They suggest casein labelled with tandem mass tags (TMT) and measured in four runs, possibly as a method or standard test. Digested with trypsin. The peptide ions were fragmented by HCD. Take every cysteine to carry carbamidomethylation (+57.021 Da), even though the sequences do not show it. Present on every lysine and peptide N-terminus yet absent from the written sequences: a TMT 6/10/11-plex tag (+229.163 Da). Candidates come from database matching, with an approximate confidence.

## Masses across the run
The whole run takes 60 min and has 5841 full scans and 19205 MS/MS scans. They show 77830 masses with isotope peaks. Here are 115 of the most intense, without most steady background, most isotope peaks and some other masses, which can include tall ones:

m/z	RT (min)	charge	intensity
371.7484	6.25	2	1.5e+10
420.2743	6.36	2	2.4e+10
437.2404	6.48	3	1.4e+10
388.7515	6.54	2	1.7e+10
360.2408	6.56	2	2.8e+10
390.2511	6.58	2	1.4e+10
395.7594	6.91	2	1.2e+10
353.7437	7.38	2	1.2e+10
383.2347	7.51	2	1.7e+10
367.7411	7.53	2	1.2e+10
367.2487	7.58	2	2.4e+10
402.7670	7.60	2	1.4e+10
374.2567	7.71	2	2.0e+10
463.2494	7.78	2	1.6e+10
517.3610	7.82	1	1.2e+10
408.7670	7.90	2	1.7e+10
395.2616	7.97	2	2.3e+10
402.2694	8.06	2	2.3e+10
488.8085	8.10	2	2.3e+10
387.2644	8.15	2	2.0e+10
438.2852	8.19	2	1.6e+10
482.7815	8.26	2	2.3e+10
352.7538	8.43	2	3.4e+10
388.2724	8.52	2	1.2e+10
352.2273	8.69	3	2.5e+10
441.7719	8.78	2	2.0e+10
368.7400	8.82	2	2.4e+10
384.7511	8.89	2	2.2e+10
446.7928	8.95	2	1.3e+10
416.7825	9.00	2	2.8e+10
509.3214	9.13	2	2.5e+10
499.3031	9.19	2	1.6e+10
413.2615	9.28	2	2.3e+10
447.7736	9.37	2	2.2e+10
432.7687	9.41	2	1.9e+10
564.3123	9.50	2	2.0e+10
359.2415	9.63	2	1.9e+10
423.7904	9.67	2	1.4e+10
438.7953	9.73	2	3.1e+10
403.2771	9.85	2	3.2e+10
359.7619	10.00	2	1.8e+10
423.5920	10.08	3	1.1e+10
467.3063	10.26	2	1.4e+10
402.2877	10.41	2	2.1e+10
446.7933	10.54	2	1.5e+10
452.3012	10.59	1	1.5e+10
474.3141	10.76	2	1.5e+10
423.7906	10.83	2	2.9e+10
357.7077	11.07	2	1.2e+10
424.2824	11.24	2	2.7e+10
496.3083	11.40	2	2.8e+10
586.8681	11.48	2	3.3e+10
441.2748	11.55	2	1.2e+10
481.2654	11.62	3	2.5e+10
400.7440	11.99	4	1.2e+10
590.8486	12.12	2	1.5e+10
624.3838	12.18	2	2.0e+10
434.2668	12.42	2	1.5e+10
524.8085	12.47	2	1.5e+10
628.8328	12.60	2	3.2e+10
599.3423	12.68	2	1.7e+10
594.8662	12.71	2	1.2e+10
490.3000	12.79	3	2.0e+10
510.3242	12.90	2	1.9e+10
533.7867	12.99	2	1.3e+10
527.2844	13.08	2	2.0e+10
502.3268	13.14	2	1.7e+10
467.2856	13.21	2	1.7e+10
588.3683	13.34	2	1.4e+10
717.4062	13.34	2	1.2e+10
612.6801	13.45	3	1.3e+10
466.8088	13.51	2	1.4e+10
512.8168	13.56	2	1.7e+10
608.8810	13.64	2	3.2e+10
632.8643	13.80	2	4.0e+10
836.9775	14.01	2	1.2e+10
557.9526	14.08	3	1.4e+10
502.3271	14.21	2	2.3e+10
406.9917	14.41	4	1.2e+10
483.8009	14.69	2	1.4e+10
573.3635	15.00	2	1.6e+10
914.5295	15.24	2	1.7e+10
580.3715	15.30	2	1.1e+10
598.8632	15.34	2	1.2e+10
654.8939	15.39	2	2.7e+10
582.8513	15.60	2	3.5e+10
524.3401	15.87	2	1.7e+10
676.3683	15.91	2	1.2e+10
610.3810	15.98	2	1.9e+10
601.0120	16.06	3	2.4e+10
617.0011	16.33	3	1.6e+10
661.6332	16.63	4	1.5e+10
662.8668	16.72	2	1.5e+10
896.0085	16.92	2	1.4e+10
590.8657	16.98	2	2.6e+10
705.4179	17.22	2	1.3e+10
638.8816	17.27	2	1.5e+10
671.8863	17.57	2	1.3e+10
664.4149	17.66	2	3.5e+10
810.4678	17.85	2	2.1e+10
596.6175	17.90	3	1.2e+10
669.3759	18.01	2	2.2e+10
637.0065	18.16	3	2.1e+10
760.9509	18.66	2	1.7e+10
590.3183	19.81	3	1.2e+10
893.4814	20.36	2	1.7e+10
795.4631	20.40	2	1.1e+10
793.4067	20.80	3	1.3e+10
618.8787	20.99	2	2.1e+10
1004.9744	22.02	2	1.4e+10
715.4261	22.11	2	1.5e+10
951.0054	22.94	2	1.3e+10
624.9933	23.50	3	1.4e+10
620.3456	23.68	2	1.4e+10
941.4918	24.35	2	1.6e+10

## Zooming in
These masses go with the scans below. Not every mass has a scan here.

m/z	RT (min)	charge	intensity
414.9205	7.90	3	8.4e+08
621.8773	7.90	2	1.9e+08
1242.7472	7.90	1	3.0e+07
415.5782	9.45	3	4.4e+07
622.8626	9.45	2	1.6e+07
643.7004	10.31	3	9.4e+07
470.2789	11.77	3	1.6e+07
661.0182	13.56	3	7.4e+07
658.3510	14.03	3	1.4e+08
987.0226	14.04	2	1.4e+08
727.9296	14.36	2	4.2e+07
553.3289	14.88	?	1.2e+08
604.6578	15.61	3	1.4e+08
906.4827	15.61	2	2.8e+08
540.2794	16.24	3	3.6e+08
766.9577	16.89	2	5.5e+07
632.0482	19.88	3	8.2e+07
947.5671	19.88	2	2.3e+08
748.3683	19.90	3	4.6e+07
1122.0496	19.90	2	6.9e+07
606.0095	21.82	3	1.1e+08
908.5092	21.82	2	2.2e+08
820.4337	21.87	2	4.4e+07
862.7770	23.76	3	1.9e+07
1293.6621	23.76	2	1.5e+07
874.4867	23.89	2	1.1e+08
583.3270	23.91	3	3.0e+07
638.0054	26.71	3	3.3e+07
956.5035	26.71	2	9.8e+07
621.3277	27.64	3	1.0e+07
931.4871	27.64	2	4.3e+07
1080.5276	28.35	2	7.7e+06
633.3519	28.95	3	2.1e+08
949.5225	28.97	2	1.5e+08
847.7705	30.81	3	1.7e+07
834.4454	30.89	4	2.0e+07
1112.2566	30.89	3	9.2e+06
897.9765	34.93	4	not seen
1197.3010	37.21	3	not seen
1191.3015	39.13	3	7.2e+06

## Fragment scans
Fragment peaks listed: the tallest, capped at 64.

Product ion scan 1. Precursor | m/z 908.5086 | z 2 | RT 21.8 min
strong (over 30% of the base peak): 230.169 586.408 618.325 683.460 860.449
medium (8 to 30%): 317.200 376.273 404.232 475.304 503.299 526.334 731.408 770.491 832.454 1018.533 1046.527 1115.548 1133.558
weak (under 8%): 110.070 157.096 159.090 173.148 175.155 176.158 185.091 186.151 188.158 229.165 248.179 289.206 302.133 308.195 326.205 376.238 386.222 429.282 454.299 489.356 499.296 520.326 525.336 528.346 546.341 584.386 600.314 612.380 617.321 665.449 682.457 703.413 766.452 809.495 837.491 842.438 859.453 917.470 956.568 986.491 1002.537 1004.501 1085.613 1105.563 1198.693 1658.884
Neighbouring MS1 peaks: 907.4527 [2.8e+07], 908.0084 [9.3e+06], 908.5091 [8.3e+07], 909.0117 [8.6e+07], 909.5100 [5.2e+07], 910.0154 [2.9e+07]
Assignment: SSVDLEWSPPLK [firm]
Marked peaks: 683.460 -> y4 | 618.325 -> b4 | 860.449 -> b6 | 230.169 -> whole tag | 586.408 -> y3 | 376.273 -> y1 | 731.408 -> b5 | 770.491 -> y5 | 404.232 -> b2 | 1046.527 -> b7 | 1133.558 -> b8 | 832.454 -> a6 | 317.200 -> b1 | 475.304 -> a3 | 503.299 -> b3 | 1018.533 -> a7 | 1115.548 -> b8-H2O | 159.090 -> immonium W | 376.238 -> a2 | 289.206 -> a1 | 1105.563 -> a8 | 956.568 -> y6 | 489.356 -> y2 | 703.413 -> a5 | 386.222 -> b2-H2O | 308.195 -> internal PPL | 1198.693 -> y8 | 157.096 -> internal SP-CO | 842.438 -> b6-H2O | 600.314 -> b4-H2O | 1085.613 -> y7 | 665.449 -> y4-H2O | 302.133 -> internal SVD | 185.091 -> internal SP

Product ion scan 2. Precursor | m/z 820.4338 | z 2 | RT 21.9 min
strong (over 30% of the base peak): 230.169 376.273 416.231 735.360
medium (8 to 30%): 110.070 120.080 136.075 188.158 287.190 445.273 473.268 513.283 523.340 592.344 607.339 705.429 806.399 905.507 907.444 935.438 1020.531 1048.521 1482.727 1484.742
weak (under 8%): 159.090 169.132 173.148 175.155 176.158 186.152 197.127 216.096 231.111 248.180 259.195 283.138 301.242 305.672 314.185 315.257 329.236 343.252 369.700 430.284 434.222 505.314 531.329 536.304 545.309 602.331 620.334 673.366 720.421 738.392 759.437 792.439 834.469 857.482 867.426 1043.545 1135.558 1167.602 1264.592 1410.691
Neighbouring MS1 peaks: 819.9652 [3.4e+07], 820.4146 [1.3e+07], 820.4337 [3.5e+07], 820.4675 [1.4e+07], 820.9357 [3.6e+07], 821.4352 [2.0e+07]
Assignment: GWFDAELSEK [firm]
Marked peaks: 230.169 -> whole tag | 735.360 -> b4 | 376.273 -> y1 | 935.438 -> b6 | 592.344 -> y3 | 287.190 -> b1 | 473.268 -> b2 | 445.273 -> a2 | 905.507 -> y6 | 120.080 -> immonium F | 705.429 -> y4 | 806.399 -> b5 | 907.444 -> a6 | 1048.521 -> b7 | 1020.531 -> y7 | 1167.602 -> y8 | 505.314 -> y2 | 620.334 -> b3 | 159.090 -> immonium W | 834.469 -> y5 | 1135.558 -> b8 | 259.195 -> a1 | 1264.592 -> b9

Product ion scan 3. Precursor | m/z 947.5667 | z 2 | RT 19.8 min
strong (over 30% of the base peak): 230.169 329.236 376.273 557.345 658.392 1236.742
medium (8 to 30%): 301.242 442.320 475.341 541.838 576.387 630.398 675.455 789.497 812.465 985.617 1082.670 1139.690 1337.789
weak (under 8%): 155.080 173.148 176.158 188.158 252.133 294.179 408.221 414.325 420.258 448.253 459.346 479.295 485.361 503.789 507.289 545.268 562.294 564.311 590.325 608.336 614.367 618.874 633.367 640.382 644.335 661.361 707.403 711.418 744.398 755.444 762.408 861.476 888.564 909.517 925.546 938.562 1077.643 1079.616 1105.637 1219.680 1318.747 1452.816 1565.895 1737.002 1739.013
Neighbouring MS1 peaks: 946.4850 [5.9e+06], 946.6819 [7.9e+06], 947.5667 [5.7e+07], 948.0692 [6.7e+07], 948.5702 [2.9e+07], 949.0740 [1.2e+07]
Assignment: VLDTPGPPVNVTVK [firm]
Marked peaks: 557.345 -> b3 | 230.169 -> whole tag | 329.236 -> b1 | 658.392 -> b4 | 376.273 -> y1 | 1236.742 -> y10 | 576.387 -> y3 | 812.465 -> b6 | 301.242 -> a1 | 1082.670 -> y8 | 789.497 -> y5 | 442.320 -> b2 | 475.341 -> y2 | 541.838 -> y8^2 | 985.617 -> y7 | 1139.690 -> y9 | 630.398 -> a4 | 675.455 -> y4 | 1337.789 -> y11 | 448.253 -> internal PGPPV | 1219.680 -> b10 | 507.289 -> internal PPVNV | 408.221 -> internal PPVN | 155.080 -> internal PG | 562.294 -> internal PGPPVN | 1105.637 -> b9 | 640.382 -> b4-H2O | 755.444 -> b5 | 1565.895 -> y13 | 294.179 -> internal PPV | 252.133 -> internal PGP | 909.517 -> b7 | 1318.747 -> b11 | 414.325 -> a2 | 888.564 -> y6 | 1077.643 -> a9 | 938.562 -> parent-H2O^2 | 1452.816 -> y12 | 608.336 -> internal PPVNVT | 618.874 -> y10^2

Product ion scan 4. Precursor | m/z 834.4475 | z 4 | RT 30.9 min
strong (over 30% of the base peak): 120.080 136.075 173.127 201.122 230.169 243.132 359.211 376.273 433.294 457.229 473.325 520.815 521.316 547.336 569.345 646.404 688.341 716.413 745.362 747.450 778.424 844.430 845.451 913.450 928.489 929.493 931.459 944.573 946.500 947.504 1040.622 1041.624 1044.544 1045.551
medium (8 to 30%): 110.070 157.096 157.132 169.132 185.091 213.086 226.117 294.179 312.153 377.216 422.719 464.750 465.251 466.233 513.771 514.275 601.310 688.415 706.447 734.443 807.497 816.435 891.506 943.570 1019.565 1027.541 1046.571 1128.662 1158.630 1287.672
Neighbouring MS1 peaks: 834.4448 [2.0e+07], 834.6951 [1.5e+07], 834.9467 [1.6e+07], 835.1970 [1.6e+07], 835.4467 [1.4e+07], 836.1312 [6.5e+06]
Assignment: EPLFETVTSLDSFGNLEVSPPVTVNGK [good]
Marked peaks: 120.080 -> immonium F | 547.336 -> y3 | 230.169 -> whole tag | 569.345 -> b3 | 845.451 -> b5 | 433.294 -> y2 | 521.316 -> y8^2 iso1 | 376.273 -> y1 | 359.211 -> b1 | 520.815 -> y8^2 | 716.413 -> b4 | 947.504 -> b6 iso1 | 946.500 -> b6 | 747.450 -> y5 | 1041.624 -> y8 iso1 | 929.493 -> b6-H2O iso1 | 928.489 -> b6-H2O | 1040.622 -> y8 | 944.573 -> y7 iso1 | 646.404 -> y4 | 943.570 -> y7 | 688.415 -> a4 | 294.179 -> internal PPV

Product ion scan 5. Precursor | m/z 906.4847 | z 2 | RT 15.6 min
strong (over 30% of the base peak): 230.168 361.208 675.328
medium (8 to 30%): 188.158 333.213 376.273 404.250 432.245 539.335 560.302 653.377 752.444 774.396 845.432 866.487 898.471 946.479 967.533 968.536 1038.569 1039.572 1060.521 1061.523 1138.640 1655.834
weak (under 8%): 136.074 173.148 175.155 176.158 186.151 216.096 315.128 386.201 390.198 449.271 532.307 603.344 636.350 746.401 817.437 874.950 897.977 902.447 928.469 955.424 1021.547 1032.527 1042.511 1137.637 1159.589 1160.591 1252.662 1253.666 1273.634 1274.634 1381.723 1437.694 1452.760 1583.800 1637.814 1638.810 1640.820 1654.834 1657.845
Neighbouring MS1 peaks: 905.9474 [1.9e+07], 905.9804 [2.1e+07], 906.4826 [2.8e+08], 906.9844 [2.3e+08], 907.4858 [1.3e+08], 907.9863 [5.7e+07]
Assignment: MAQDVATNVNYK [firm]
Marked peaks: 230.168 -> whole tag | 675.328 -> b4 | 361.208 -> b1 | 376.273 -> y1 | 774.396 -> b5 | 653.377 -> y3 | 432.245 -> b2 | 539.335 -> y2 | 845.432 -> b6 | 333.213 -> a1 | 1061.523 -> b8 iso1 | 560.302 -> b3 | 1060.521 -> b8 | 1039.572 -> y7 iso1 | 1038.569 -> y7 | 968.536 -> y6 iso1 | 967.533 -> y6 | 752.444 -> y4 | 946.479 -> b7 | 866.487 -> y5 | 404.250 -> a2 | 1160.591 -> b9 iso1 | 1137.637 -> y8 | 1159.589 -> b9 | 532.307 -> a3 | 746.401 -> a5 | 897.977 -> parent-NH3^2 | 928.469 -> b7-H2O | 315.128 -> internal AQD | 1042.511 -> b8-H2O | 1273.634 -> b10 | 1252.662 -> y9 | 636.350 -> y3-NH3 | 1032.527 -> a8 | 216.096 -> internal TN | 817.437 -> a6 | 386.201 -> internal VATN | 136.074 -> immonium Y | 1021.547 -> y7-NH3

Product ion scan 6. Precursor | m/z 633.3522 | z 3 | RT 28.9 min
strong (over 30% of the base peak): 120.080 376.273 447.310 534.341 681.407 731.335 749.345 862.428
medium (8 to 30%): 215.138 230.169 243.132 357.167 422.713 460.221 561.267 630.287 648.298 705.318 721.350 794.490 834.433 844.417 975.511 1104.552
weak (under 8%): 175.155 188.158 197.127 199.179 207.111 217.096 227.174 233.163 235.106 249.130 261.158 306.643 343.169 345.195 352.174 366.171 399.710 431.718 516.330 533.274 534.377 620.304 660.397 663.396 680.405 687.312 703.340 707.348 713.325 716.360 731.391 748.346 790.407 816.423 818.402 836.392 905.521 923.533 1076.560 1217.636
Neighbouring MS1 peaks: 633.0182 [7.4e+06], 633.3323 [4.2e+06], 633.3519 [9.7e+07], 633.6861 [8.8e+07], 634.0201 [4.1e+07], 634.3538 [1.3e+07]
Assignment: DDTSTILELFSAK [firm]
Marked peaks: 749.345 -> b5 | 534.341 -> y3 | 862.428 -> b6 | 731.335 -> b5-H2O | 681.407 -> y4 | 120.080 -> immonium F | 447.310 -> y2 | 376.273 -> y1 | 1104.552 -> b8 | 230.169 -> whole tag | 844.417 -> b6-H2O | 975.511 -> b7 | 648.298 -> b4 | 243.132 -> internal LE | 721.350 -> a5 | 460.221 -> b2 | 630.287 -> b4-H2O | 834.433 -> a6 | 794.490 -> y5 | 561.267 -> b3 | 215.138 -> internal TI | 923.533 -> y6 | 663.396 -> y4-H2O | 233.163 -> internal LF-CO | 199.179 -> internal IL-CO | 197.127 -> internal TI-H2O | 516.330 -> y3-H2O | 620.304 -> a4 | 345.195 -> b1 | 227.174 -> internal IL | 217.096 -> internal FS-H2O | 1076.560 -> a8 | 207.111 -> internal FS-CO | 905.521 -> y6-H2O | 235.106 -> internal FS | 1217.636 -> b9 | 533.274 -> a3 | 261.158 -> internal LF

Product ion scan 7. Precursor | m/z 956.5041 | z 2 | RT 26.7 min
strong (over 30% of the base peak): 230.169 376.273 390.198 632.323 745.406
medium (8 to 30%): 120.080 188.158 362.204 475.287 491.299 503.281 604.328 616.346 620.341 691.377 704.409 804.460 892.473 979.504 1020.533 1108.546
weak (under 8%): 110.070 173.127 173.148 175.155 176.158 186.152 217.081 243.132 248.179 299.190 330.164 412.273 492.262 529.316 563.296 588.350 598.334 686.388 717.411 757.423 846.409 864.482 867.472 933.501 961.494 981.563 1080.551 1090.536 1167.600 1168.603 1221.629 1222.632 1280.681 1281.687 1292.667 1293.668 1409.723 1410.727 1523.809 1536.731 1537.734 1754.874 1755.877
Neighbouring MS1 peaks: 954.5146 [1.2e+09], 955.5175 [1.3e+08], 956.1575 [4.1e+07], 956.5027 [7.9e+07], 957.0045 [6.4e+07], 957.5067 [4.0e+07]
Assignment: CLELFSELAEDK [firm]
Marked peaks: 230.169 -> whole tag | 632.323 -> b3 | 376.273 -> y1 | 390.198 -> b1 | 745.406 -> b4 | 362.204 -> a1 | 503.281 -> b2 | 892.473 -> b5 | 691.377 -> y4 | 491.299 -> y2 | 604.328 -> a3 | 1108.546 -> b7 | 1020.533 -> y7 | 120.080 -> immonium F | 475.287 -> a2 | 804.460 -> y5 | 979.504 -> b6 | 620.341 -> y3 | 717.411 -> a4 | 1168.603 -> y8 iso1 | 1222.632 -> b8 iso1 | 1167.600 -> y8 | 864.482 -> a5 | 1221.629 -> b8 | 1090.536 -> b7-H2O | 933.501 -> y6 | 1080.551 -> a7 | 1537.734 -> b11 iso1 | 1281.687 -> y9 iso1 | 1293.668 -> b9 iso1 | 1292.667 -> b9 | 243.132 -> internal LE | 1280.681 -> y9 | 961.494 -> b6-H2O | 217.081 -> internal SE | 330.164 -> internal SEL | 1536.731 -> b11 | 1410.727 -> y10 iso1 | 1409.723 -> y10

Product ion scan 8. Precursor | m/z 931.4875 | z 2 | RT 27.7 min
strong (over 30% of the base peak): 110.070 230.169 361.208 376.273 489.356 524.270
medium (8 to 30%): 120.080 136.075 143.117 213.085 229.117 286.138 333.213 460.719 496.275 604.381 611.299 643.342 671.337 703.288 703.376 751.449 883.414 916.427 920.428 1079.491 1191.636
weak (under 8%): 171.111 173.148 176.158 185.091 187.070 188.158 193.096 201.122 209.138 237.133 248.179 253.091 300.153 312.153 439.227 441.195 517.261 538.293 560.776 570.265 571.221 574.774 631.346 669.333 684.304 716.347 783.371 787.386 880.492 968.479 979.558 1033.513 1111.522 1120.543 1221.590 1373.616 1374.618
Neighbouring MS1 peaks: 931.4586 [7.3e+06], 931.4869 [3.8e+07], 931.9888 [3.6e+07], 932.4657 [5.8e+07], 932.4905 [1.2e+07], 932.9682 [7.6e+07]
Assignment: MYFPDVEFDIK [firm]
Marked peaks: 230.169 -> whole tag | 361.208 -> b1 | 524.270 -> b2 | 489.356 -> y2 | 376.273 -> y1 | 671.337 -> b3 | 333.213 -> a1 | 136.075 -> immonium Y | 883.414 -> b5 | 120.080 -> immonium F | 643.342 -> a3 | 496.275 -> a2 | 1191.636 -> y8 | 213.085 -> internal PD | 229.117 -> internal VE | 751.449 -> y4 | 604.381 -> y3 | 703.288 -> internal PDVEFD | 201.122 -> internal VE-CO | 979.558 -> y6 | 441.195 -> internal PDVE | 185.091 -> internal PD-CO | 312.153 -> internal PDV | 1374.618 -> b9 iso1 | 880.492 -> y5 | 1373.616 -> b9 | 1111.522 -> b7

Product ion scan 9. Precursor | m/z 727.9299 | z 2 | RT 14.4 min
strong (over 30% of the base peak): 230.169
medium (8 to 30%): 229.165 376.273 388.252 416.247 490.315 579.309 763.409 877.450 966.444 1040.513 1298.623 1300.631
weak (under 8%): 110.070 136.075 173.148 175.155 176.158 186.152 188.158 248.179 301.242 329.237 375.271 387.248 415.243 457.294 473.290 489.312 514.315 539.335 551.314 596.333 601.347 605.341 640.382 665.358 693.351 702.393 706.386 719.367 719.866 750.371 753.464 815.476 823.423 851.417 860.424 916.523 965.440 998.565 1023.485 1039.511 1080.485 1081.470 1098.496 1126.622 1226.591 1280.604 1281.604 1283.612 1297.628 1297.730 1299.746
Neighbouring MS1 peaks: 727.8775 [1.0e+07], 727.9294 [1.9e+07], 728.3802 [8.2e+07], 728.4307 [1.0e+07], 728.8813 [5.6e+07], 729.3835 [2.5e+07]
Assignment: VQGSTLTYK [good]
Marked peaks: 230.169 -> whole tag | 376.273 -> y1 | 301.242 -> a1 | 329.237 -> b1 | 640.382 -> y3 | 702.393 -> b5 | 136.075 -> immonium Y | 539.335 -> y2 | 815.476 -> b6 | 916.523 -> b7 | 457.294 -> b2 | 514.315 -> b3 | 1126.622 -> y8 | 601.347 -> b4 | 998.565 -> y7 | 753.464 -> y4
Probably co-isolated: WYNGTDNK/2 at m/z 728.38, with 490.315 -> y2 | 579.309 -> b2 | 605.341 -> y3 | 693.351 -> b3 | 706.386 -> y4 | 750.371 -> b4 | 763.409 -> y5 | 851.417 -> b5 | 877.450 -> y6 | 966.444 -> b6 | 1040.513 -> y7 | 1080.485 -> b7

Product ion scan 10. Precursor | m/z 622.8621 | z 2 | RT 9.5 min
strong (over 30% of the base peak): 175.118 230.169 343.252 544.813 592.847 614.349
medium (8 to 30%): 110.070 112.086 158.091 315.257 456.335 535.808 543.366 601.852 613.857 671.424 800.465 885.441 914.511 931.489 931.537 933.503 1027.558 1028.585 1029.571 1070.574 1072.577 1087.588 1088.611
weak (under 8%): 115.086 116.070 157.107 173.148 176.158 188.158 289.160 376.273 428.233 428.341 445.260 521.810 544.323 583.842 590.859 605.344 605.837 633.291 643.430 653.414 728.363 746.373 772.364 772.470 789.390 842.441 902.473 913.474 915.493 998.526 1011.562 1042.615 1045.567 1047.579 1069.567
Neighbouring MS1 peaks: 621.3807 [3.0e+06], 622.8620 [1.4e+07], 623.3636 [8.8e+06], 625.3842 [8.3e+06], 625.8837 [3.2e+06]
Assignment: LLSQENRR [firm]
Marked peaks: 175.118 -> y1 | 614.349 -> parent-NH3^2 | 230.169 -> whole tag | 343.252 -> b1 | 800.465 -> b5 | 456.335 -> b2 | 315.257 -> a1 | 671.424 -> b4 | 543.366 -> b3 | 914.511 -> b6 | 112.086 -> immonium R-NH3 | 535.808 -> b7^2 | 613.857 -> parent-H2O^2 | 885.441 -> y7-NH3 | 158.091 -> y1-NH3 | 772.470 -> a5 | 772.364 -> y6-NH3 | 428.233 -> y3-NH3 | 643.430 -> a4 | 902.473 -> y7 | 157.107 -> y1-H2O | 445.260 -> y3 | 653.414 -> b4-H2O | 428.341 -> a2 | 789.390 -> y6

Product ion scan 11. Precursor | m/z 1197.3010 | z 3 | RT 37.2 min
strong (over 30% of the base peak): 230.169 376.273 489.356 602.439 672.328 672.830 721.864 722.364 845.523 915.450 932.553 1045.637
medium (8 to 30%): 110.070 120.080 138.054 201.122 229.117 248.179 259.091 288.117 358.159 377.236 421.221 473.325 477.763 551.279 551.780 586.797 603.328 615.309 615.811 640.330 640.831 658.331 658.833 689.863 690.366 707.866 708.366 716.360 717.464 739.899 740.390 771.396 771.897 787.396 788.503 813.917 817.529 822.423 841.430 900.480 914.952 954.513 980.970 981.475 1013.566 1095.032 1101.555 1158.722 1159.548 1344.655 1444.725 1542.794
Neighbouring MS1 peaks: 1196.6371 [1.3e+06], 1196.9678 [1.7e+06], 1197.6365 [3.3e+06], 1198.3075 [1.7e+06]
Assignment: FPEHTIM[Oxidation]AGNVVTGEMVEELILSGADIIK with an M+2 precursor [tentative]; else FPEHTIM[Oxidation]AGN[Deamidated]VVTGEMVEELILSGADIIK with an M+1 precursor [tentative]
A deamidated peptide is hard to tell from a heavier isotope of the unmodified one.
Marked peaks (top candidate): 376.273 -> y1 | 722.364 -> b11^2 iso1 | 672.830 -> b10^2 iso1 | 672.328 -> b10^2 | 230.169 -> whole tag | 721.864 -> b11^2 | 845.523 -> y6 | 932.553 -> y7 | 489.356 -> y2 | 915.450 -> b15^2 iso1 | 1045.637 -> y8 | 602.439 -> y3 | 954.513 -> b6 | 771.897 -> b12^2 iso1 | 717.464 -> y4 | 841.430 -> b5 | 914.952 -> b15^2 | 377.236 -> b1 | 1158.722 -> y9 | 551.780 -> b7^2 iso1 | 551.279 -> b7^2 | 615.811 -> b9^2 iso1 | 771.396 -> b12^2 | 740.390 -> b4 | 110.070 -> immonium H | 1101.555 -> b7 | 259.091 -> internal EE | 788.503 -> y5 | 288.117 -> internal TGE | 477.763 -> b6^2 | 603.328 -> b3 | 120.080 -> immonium F | 229.117 -> internal VE | 586.797 -> b8^2 | 615.309 -> b9^2 | 421.221 -> b5^2 | 358.159 -> internal VEE | 201.122 -> internal VT

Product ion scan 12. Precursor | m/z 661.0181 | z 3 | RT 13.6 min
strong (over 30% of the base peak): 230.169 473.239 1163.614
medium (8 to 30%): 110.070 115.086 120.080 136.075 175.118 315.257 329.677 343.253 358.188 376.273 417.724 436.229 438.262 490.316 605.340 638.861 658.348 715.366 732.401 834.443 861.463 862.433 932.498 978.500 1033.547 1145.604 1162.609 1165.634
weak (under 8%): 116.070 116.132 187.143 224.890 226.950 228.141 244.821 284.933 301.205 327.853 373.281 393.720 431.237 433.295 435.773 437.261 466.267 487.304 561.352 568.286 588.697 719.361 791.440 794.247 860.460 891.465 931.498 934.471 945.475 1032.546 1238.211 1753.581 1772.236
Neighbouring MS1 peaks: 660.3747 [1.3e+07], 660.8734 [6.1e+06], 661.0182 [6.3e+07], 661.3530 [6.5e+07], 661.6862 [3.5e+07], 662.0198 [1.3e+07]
Assignment: AHYGGFTVQTEANK [firm]
Marked peaks: 230.169 -> whole tag | 473.239 -> b7-H2O^2 | 358.188 -> b5^2 | 376.273 -> y1 | 120.080 -> immonium F | 438.262 -> b2 | 110.070 -> immonium H | 658.348 -> b4 | 862.433 -> b6 | 329.677 -> b4^2 | 136.075 -> immonium Y | 715.366 -> b5 | 490.316 -> y2 | 834.443 -> a6 | 561.352 -> y3 | 791.440 -> y5 | 301.205 -> b1 | 945.475 -> b7-H2O

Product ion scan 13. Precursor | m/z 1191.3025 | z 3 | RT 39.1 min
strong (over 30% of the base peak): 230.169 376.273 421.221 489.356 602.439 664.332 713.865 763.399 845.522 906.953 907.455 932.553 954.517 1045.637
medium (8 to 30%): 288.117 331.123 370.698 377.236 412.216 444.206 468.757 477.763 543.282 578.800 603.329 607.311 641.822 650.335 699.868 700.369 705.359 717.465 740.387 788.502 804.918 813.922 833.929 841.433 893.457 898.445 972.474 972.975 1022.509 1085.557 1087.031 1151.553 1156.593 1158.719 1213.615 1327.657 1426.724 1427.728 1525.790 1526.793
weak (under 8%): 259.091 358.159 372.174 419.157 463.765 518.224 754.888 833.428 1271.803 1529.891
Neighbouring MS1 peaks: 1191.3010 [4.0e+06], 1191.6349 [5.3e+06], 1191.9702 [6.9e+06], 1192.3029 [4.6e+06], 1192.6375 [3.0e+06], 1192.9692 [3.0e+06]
Assignment: FPEHTIMAGNVVTGEMVEELILSGADIIK [firm]
Marked peaks: 664.332 -> b10^2 | 713.865 -> b11^2 | 376.273 -> y1 | 932.553 -> y7 | 845.522 -> y6 | 1045.637 -> y8 | 907.455 -> b15^2 iso1 | 602.439 -> y3 | 489.356 -> y2 | 906.953 -> b15^2 | 230.169 -> whole tag | 763.399 -> b12^2 | 954.517 -> b6 | 421.221 -> b5^2 | 543.282 -> b7^2 | 717.465 -> y4 | 1158.719 -> y9 | 1085.557 -> b7 | 607.311 -> b9^2 | 841.433 -> b5 | 477.763 -> b6^2 | 377.236 -> b1 | 578.800 -> b8^2 | 972.975 -> b16^2 iso1 | 1327.657 -> b10 | 1156.593 -> b8 | 1427.728 -> b11 iso1 | 1426.724 -> b11 | 788.502 -> y5 | 468.757 -> b6-H2O^2 | 1526.793 -> b12 iso1 | 740.387 -> b4 | 603.329 -> b3 | 813.922 -> b13^2 | 1525.790 -> b12 | 804.918 -> b13-H2O^2 | 412.216 -> b5-H2O^2 | 972.474 -> b16^2 | 288.117 -> internal TGE | 833.929 -> b14-H2O^2 iso1 | 898.445 -> b15-NH3^2 | 1213.615 -> b9 | 370.698 -> b4^2 | 331.123 -> internal SGAD | 705.359 -> b11-NH3^2 | 358.159 -> internal VEE | 1271.803 -> y10 | 372.174 -> internal EEL | 259.091 -> internal EE | 833.428 -> b14-H2O^2 | 1529.891 -> y12 | 754.888 -> b12-NH3^2 | 419.157 -> internal TGEM

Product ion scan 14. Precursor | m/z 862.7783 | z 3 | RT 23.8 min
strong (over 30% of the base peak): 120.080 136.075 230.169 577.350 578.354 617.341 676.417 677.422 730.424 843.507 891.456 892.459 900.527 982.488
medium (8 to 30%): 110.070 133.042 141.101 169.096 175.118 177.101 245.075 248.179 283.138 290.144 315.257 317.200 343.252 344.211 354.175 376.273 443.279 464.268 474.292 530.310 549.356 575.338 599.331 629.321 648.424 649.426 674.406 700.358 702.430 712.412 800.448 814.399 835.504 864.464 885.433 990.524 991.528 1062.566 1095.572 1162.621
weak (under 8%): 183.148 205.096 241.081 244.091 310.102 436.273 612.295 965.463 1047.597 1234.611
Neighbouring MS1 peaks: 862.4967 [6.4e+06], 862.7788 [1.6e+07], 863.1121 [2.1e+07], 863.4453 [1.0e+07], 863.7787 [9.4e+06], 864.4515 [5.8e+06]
Assignment: NVSSILGFDSNQLPANAPIEDR [firm]
Marked peaks: 982.488 -> y9 | 730.424 -> b5 | 230.169 -> whole tag | 617.341 -> b4 | 900.527 -> b7 | 843.507 -> b6 | 120.080 -> immonium F | 175.118 -> y1 | 629.321 -> y5 | 702.430 -> a5 | 283.138 -> internal PAN | 530.310 -> b3 | 344.211 -> b1 | 599.331 -> b4-H2O | 1162.621 -> b9 | 712.412 -> b5-H2O | 443.279 -> b2 | 814.399 -> y7 | 290.144 -> y2 | 700.358 -> y6 | 1095.572 -> y10 | 885.433 -> y8 | 354.175 -> internal PANA | 1047.597 -> b8 | 612.295 -> y5-NH3 | 965.463 -> y9-NH3

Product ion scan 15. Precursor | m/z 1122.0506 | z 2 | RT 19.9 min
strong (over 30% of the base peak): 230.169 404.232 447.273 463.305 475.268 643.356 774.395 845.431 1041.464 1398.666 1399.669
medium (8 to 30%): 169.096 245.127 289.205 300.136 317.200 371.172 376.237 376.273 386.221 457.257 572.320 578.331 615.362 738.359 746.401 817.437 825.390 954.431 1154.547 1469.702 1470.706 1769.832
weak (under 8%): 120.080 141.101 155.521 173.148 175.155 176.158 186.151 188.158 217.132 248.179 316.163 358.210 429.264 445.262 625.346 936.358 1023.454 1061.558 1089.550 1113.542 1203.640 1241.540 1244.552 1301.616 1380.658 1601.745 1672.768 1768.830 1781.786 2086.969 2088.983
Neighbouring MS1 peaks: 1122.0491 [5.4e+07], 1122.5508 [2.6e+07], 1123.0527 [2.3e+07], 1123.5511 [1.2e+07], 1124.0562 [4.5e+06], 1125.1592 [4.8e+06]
Assignment: SSAPAMAPFLSESCDSK [firm]
Marked peaks: 230.169 -> whole tag | 475.268 -> b3 | 463.305 -> y2 | 643.356 -> b5 | 774.395 -> b6 | 404.232 -> b2 | 1399.669 -> y10 iso1 | 447.273 -> a3 | 845.431 -> b7 | 1398.666 -> y10 | 1041.464 -> y7 | 317.200 -> b1 | 825.390 -> y5 | 376.273 -> y1 | 746.401 -> a6 | 615.362 -> a5 | 376.237 -> a2 | 169.096 -> internal AP | 1470.706 -> y11 iso1 | 738.359 -> y4 | 954.431 -> y6 | 1154.547 -> y8 | 817.437 -> a7 | 578.331 -> y3 | 300.136 -> internal PAM | 245.127 -> internal PF | 371.172 -> internal APAM | 572.320 -> b4 | 289.205 -> a1 | 1469.702 -> y11 | 457.257 -> b3-H2O | 386.221 -> b2-H2O | 1089.550 -> b9 | 217.132 -> internal PF-CO | 1380.658 -> y10-H2O | 1768.830 -> y14 | 141.101 -> internal AP-CO | 1301.616 -> y9 | 358.210 -> internal PFL | 1113.542 -> parent-NH3^2 | 316.163 -> internal APF | 120.080 -> immonium F | 1061.558 -> a9 | 625.346 -> b5-H2O | 1023.454 -> y7-H2O

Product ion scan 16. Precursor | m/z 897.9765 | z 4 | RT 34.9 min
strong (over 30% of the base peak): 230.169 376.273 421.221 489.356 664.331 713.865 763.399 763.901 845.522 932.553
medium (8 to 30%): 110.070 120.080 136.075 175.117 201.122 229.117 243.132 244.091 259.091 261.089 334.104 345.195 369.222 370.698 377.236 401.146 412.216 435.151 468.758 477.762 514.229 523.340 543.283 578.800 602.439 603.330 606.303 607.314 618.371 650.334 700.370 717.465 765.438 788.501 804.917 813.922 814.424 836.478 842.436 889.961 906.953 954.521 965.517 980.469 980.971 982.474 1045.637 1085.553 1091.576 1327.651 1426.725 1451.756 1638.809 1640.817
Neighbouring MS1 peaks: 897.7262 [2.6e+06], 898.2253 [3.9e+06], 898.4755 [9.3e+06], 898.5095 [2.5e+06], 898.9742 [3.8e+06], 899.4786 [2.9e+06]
Assignment: FPEHTIMAGNVVTGEM[Oxidation]VEELILSGADIIK with an M+1 precursor [firm]
Marked peaks: 376.273 -> y1 | 713.865 -> b11^2 | 664.331 -> b10^2 | 489.356 -> y2 | 230.169 -> whole tag | 763.901 -> b12^2 iso1 | 932.553 -> y7 | 845.522 -> y6 | 763.399 -> b12^2 | 421.221 -> b5^2 | 120.080 -> immonium F | 602.439 -> y3 | 717.465 -> y4 | 1045.637 -> y8 | 906.953 -> b15^2 | 412.216 -> b5-H2O^2 | 543.283 -> b7^2 | 334.104 -> internal GEM[Oxidation] | 980.971 -> b16^2 iso1 | 435.151 -> internal TGEM[Oxidation] | 578.800 -> b8^2 | 788.501 -> y5 | 814.424 -> b13^2 iso1 | 477.762 -> b6^2 | 607.314 -> b9^2 | 813.922 -> b13^2 | 201.122 -> internal VT | 804.917 -> b13-H2O^2 | 954.521 -> b6 | 603.330 -> b3 | 980.469 -> b16^2 | 110.070 -> immonium H | 244.091 -> internal GAD | 370.698 -> b4^2 | 1426.725 -> b11 | 259.091 -> internal EE | 842.436 -> b14^2 | 468.758 -> b6-H2O^2 | 377.236 -> b1 | 1327.651 -> b10 | 243.132 -> internal EL | 1085.553 -> b7 | 229.117 -> internal VE

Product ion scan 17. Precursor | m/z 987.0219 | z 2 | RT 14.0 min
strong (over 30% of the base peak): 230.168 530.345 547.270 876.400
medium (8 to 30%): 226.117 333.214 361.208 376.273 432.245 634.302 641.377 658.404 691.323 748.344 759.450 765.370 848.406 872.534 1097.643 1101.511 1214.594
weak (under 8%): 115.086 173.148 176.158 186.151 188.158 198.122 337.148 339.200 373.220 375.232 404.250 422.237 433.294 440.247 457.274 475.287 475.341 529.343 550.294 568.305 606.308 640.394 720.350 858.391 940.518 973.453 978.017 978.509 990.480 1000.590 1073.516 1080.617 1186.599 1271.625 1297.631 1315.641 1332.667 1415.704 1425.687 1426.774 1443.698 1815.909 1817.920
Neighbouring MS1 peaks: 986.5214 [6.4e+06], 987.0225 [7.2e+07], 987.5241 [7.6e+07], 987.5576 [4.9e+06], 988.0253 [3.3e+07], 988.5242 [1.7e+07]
Assignment: MADSGGQPQLTQPGK [firm]
Marked peaks: 530.345 -> y3 | 876.400 -> b7 | 547.270 -> b3 | 230.168 -> whole tag | 848.406 -> a7 | 1097.643 -> y8 | 748.344 -> b6 | 1101.511 -> b9 | 376.273 -> y1 | 759.450 -> y5 | 361.208 -> b1 | 641.377 -> y4-NH3 | 226.117 -> internal QP | 691.323 -> b5 | 658.404 -> y4 | 872.534 -> y6 | 432.245 -> b2 | 634.302 -> b4 | 1214.594 -> b10 | 333.214 -> a1 | 1315.641 -> b11 | 1443.698 -> b12 | 1073.516 -> a9 | 433.294 -> y2 | 978.509 -> parent-NH3^2 | 339.200 -> internal PQL | 640.394 -> y4-H2O | 1297.631 -> b11-H2O | 568.305 -> internal PQLTQ | 1186.599 -> a10 | 1080.617 -> y8-NH3 | 720.350 -> a6 | 440.247 -> internal PQLT | 404.250 -> a2 | 1425.687 -> b12-H2O | 973.453 -> b8 | 978.017 -> parent-H2O^2 | 858.391 -> b7-H2O | 1426.774 -> y12 | 1000.590 -> y7 | 1415.704 -> a12 | 606.308 -> a4 | 198.122 -> internal QP-CO

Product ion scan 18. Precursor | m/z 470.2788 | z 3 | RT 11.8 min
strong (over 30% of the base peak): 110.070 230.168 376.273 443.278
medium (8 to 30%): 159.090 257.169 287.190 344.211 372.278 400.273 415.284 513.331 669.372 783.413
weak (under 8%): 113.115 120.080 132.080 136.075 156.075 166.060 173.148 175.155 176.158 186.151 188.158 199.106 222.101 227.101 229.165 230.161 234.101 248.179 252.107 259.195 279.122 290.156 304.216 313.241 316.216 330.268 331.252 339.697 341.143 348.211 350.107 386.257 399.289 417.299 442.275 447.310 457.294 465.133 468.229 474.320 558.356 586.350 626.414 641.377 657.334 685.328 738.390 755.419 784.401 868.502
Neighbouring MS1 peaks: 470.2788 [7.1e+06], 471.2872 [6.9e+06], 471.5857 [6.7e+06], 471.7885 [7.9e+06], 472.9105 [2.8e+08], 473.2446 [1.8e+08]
Assignment: NVPENLHK [firm]
Marked peaks: 230.168 -> whole tag | 110.070 -> immonium H | 443.278 -> b2 | 376.273 -> y1 | 344.211 -> b1 | 513.331 -> y2 | 415.284 -> a2 | 669.372 -> b4 | 257.169 -> y2^2 | 783.413 -> b5 | 641.377 -> a4 | 755.419 -> a5 | 341.143 -> internal PEN | 316.216 -> a1 | 227.101 -> internal PE | 626.414 -> y3 | 199.106 -> internal PE-CO

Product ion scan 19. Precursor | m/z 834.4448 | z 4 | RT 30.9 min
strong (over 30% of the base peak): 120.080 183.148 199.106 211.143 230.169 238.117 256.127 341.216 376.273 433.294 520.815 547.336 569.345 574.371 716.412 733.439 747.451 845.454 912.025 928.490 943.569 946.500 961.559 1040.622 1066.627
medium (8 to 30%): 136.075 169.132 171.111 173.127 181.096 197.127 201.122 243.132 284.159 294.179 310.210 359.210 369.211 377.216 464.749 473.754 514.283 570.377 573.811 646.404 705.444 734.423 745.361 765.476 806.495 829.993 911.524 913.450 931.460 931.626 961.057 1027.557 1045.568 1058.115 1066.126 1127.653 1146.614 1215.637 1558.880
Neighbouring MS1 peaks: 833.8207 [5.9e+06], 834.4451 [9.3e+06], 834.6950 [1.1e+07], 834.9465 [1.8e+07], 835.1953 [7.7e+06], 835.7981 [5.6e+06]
The same precursor as scan 4 and at about the same time. Recurring here: scan 4's y1, y2, y3, y4, y5, y7, y8 and y8^2.
Assignment: EPLFETVTSLDSFGNLEVSPPVTVNGK [firm]
Marked peaks: 230.169 -> whole tag | 547.336 -> y3 | 520.815 -> y8^2 | 845.454 -> b5 | 946.500 -> b6 | 120.080 -> immonium F | 1040.622 -> y8 | 716.412 -> b4 | 569.345 -> b3 | 376.273 -> y1 | 747.451 -> y5 | 928.490 -> b6-H2O | 433.294 -> y2 | 943.569 -> y7 | 1045.568 -> b7 | 646.404 -> y4 | 359.210 -> b1 | 1127.653 -> y9 | 1215.637 -> b9-H2O | 1146.614 -> b8 | 294.179 -> internal PPV | 284.159 -> internal VSP | 1027.557 -> b7-H2O

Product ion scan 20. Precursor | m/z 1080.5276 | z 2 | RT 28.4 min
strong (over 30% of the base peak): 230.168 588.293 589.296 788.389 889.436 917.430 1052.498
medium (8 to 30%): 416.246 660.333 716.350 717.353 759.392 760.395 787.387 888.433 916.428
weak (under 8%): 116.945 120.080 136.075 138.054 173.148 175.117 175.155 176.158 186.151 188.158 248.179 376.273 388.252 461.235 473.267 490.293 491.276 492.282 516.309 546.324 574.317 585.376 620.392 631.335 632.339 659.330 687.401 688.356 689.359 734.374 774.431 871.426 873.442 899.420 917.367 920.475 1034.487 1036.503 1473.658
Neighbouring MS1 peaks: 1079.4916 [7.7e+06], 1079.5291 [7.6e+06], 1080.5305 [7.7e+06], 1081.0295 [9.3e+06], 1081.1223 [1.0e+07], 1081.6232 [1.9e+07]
Assignment: ACLISMGYDLGEVEFAR [good]
Marked peaks: 230.168 -> whole tag | 920.475 -> y8 | 461.235 -> b2 | 574.317 -> b3 | 136.075 -> immonium Y | 687.401 -> b4 | 1473.658 -> y13 | 120.080 -> immonium F | 175.117 -> y1 | 546.324 -> a3 | 774.431 -> b5

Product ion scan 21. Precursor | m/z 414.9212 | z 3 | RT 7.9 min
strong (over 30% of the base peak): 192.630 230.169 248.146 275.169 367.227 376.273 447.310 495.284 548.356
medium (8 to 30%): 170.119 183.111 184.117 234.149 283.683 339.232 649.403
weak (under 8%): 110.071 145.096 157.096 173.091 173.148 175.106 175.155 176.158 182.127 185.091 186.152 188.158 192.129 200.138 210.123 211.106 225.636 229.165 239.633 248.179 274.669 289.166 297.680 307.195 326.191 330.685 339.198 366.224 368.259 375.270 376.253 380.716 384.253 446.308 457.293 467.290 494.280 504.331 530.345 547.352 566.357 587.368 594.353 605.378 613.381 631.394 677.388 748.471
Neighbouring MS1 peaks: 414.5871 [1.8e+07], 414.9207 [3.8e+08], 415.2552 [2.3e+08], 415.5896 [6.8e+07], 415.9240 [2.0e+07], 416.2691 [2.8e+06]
Assignment: HQVTTAK [firm]
Marked peaks: 367.227 -> b1 | 495.284 -> b2 | 230.169 -> whole tag | 248.146 -> b2^2 | 447.310 -> y2 | 548.356 -> y3 | 376.273 -> y1 | 649.403 -> y4 | 339.232 -> a1 | 184.117 -> b1^2 | 339.198 -> b4-H2O^2 | 467.290 -> a2 | 594.353 -> b3 | 145.096 -> internal TA-CO | 366.224 -> y5-NH3^2 | 297.680 -> b3^2 | 566.357 -> a3 | 110.071 -> immonium H | 530.345 -> y3-H2O | 631.394 -> y4-H2O | 748.471 -> y5 | 239.633 -> b2-NH3^2 | 289.166 -> b3-NH3^2 | 173.091 -> internal TA | 677.388 -> b4-H2O

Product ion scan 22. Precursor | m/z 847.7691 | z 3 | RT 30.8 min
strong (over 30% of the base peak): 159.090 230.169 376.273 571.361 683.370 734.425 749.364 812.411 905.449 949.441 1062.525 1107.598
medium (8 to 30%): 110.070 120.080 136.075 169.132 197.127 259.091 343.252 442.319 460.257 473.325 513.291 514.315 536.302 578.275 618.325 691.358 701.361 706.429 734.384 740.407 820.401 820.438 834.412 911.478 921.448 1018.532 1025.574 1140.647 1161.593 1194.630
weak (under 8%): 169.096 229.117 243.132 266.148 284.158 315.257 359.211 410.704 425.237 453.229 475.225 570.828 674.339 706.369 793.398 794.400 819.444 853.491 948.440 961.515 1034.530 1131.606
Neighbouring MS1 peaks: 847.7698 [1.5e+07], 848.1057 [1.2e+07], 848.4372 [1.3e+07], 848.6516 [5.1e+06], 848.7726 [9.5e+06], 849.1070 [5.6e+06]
Assignment: STCLEELVWSPVVEFCK [firm]
Marked peaks: 949.441 -> b6 | 230.169 -> whole tag | 1062.525 -> b7 | 159.090 -> immonium W | 376.273 -> y1 | 683.370 -> y3 | 1107.598 -> y7 | 812.411 -> y4 | 1161.593 -> b8 | 536.302 -> y2 | 911.478 -> y5 | 691.358 -> b4 | 820.401 -> b5 | 169.132 -> internal PV-CO | 120.080 -> immonium F | 578.275 -> b3 | 197.127 -> internal PV | 921.448 -> a6 | 1194.630 -> y8 | 259.091 -> internal EE | 794.400 -> y4-H2O | 243.132 -> internal LE | 266.148 -> internal SPV-H2O | 229.117 -> internal VE | 284.158 -> internal SPV | 1034.530 -> a7 | 425.237 -> internal PVVE
Probably co-isolated: NVFDEAILAALEPPETQPK/3 at m/z 847.47, with 473.325 -> y2 | 834.412 -> b5 | 905.449 -> b6 | 1018.532 -> b7 | 1025.574 -> y7

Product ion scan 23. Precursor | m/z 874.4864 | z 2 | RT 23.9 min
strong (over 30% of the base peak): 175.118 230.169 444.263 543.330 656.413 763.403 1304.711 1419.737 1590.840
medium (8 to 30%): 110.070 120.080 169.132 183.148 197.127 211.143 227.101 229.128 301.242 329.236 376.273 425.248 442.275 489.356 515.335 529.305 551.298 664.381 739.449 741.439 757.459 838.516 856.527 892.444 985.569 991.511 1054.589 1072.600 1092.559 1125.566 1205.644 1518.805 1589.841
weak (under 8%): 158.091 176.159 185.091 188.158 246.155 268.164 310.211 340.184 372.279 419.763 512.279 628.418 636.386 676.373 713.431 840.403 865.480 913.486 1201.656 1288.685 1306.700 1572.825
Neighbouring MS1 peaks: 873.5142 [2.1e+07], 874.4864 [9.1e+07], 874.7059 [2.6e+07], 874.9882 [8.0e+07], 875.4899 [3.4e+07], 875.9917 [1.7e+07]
Assignment: VDVLTVESFSPVAR [firm]
Marked peaks: 444.263 -> b2 | 230.169 -> whole tag | 175.118 -> y1 | 1304.711 -> y12 | 1419.737 -> y13 | 543.330 -> b3 | 763.403 -> y7 | 656.413 -> b4 | 757.459 -> b5 | 1092.559 -> y10 | 1205.644 -> y11 | 301.242 -> a1 | 985.569 -> b7 | 329.236 -> b1 | 442.275 -> y4 | 739.449 -> b5-H2O | 425.248 -> y4-NH3 | 169.132 -> internal PV-CO | 892.444 -> y8 | 120.080 -> immonium F | 991.511 -> y9 | 856.527 -> b6 | 197.127 -> internal PV | 1072.600 -> b8 | 515.335 -> a3 | 838.516 -> b6-H2O | 1054.589 -> b8-H2O | 529.305 -> y5 | 229.128 -> y2-NH3 | 676.373 -> y6 | 865.480 -> parent-H2O^2 | 1306.700 -> b10 | 158.091 -> y1-NH3 | 628.418 -> a4 | 1288.685 -> b10-H2O | 268.164 -> internal PVA | 246.155 -> y2 | 1201.656 -> b9-H2O | 512.279 -> y5-NH3 | 185.091 -> internal SP

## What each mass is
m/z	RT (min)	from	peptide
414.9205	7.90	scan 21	HQVTTAK
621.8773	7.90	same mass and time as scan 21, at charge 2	HQVTTAK
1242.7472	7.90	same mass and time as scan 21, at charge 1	HQVTTAK
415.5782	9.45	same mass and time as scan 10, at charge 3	LLSQENRR
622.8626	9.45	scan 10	LLSQENRR
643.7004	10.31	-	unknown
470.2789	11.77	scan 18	NVPENLHK
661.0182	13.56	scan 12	AHYGGFTVQTEANK
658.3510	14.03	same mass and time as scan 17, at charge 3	MADSGGQPQLTQPGK
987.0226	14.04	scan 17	MADSGGQPQLTQPGK
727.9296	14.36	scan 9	VQGSTLTYK
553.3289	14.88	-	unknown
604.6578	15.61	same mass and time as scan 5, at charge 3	MAQDVATNVNYK
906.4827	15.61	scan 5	MAQDVATNVNYK
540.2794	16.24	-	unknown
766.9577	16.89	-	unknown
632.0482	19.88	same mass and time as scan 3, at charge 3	VLDTPGPPVNVTVK
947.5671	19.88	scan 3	VLDTPGPPVNVTVK
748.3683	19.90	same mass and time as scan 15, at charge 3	SSAPAMAPFLSESCDSK
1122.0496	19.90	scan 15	SSAPAMAPFLSESCDSK
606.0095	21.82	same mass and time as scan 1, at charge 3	SSVDLEWSPPLK
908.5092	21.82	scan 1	SSVDLEWSPPLK
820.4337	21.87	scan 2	GWFDAELSEK
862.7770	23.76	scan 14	NVSSILGFDSNQLPANAPIEDR
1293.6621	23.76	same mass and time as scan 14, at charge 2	NVSSILGFDSNQLPANAPIEDR
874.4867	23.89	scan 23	VDVLTVESFSPVAR
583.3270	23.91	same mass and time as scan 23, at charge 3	VDVLTVESFSPVAR
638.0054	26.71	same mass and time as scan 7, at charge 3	CLELFSELAEDK
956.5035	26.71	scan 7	CLELFSELAEDK
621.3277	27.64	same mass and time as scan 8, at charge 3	MYFPDVEFDIK
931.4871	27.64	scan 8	MYFPDVEFDIK
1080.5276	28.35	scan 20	ACLISMGYDLGEVEFAR
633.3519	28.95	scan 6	DDTSTILELFSAK
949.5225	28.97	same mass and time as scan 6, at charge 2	DDTSTILELFSAK
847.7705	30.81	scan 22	STCLEELVWSPVVEFCK
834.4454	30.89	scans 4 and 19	EPLFETVTSLDSFGNLEVSPPVTVNGK
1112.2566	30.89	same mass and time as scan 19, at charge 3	EPLFETVTSLDSFGNLEVSPPVTVNGK
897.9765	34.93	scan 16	FPEHTIMAGNVVTGEM[Oxidation]VEELILSGADIIK with an M+1 precursor
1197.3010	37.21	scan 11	FPEHTIM[Oxidation]AGNVVTGEMVEELILSGADIIK with an M+2 precursor (uncertain)
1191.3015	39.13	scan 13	FPEHTIMAGNVVTGEMVEELILSGADIIK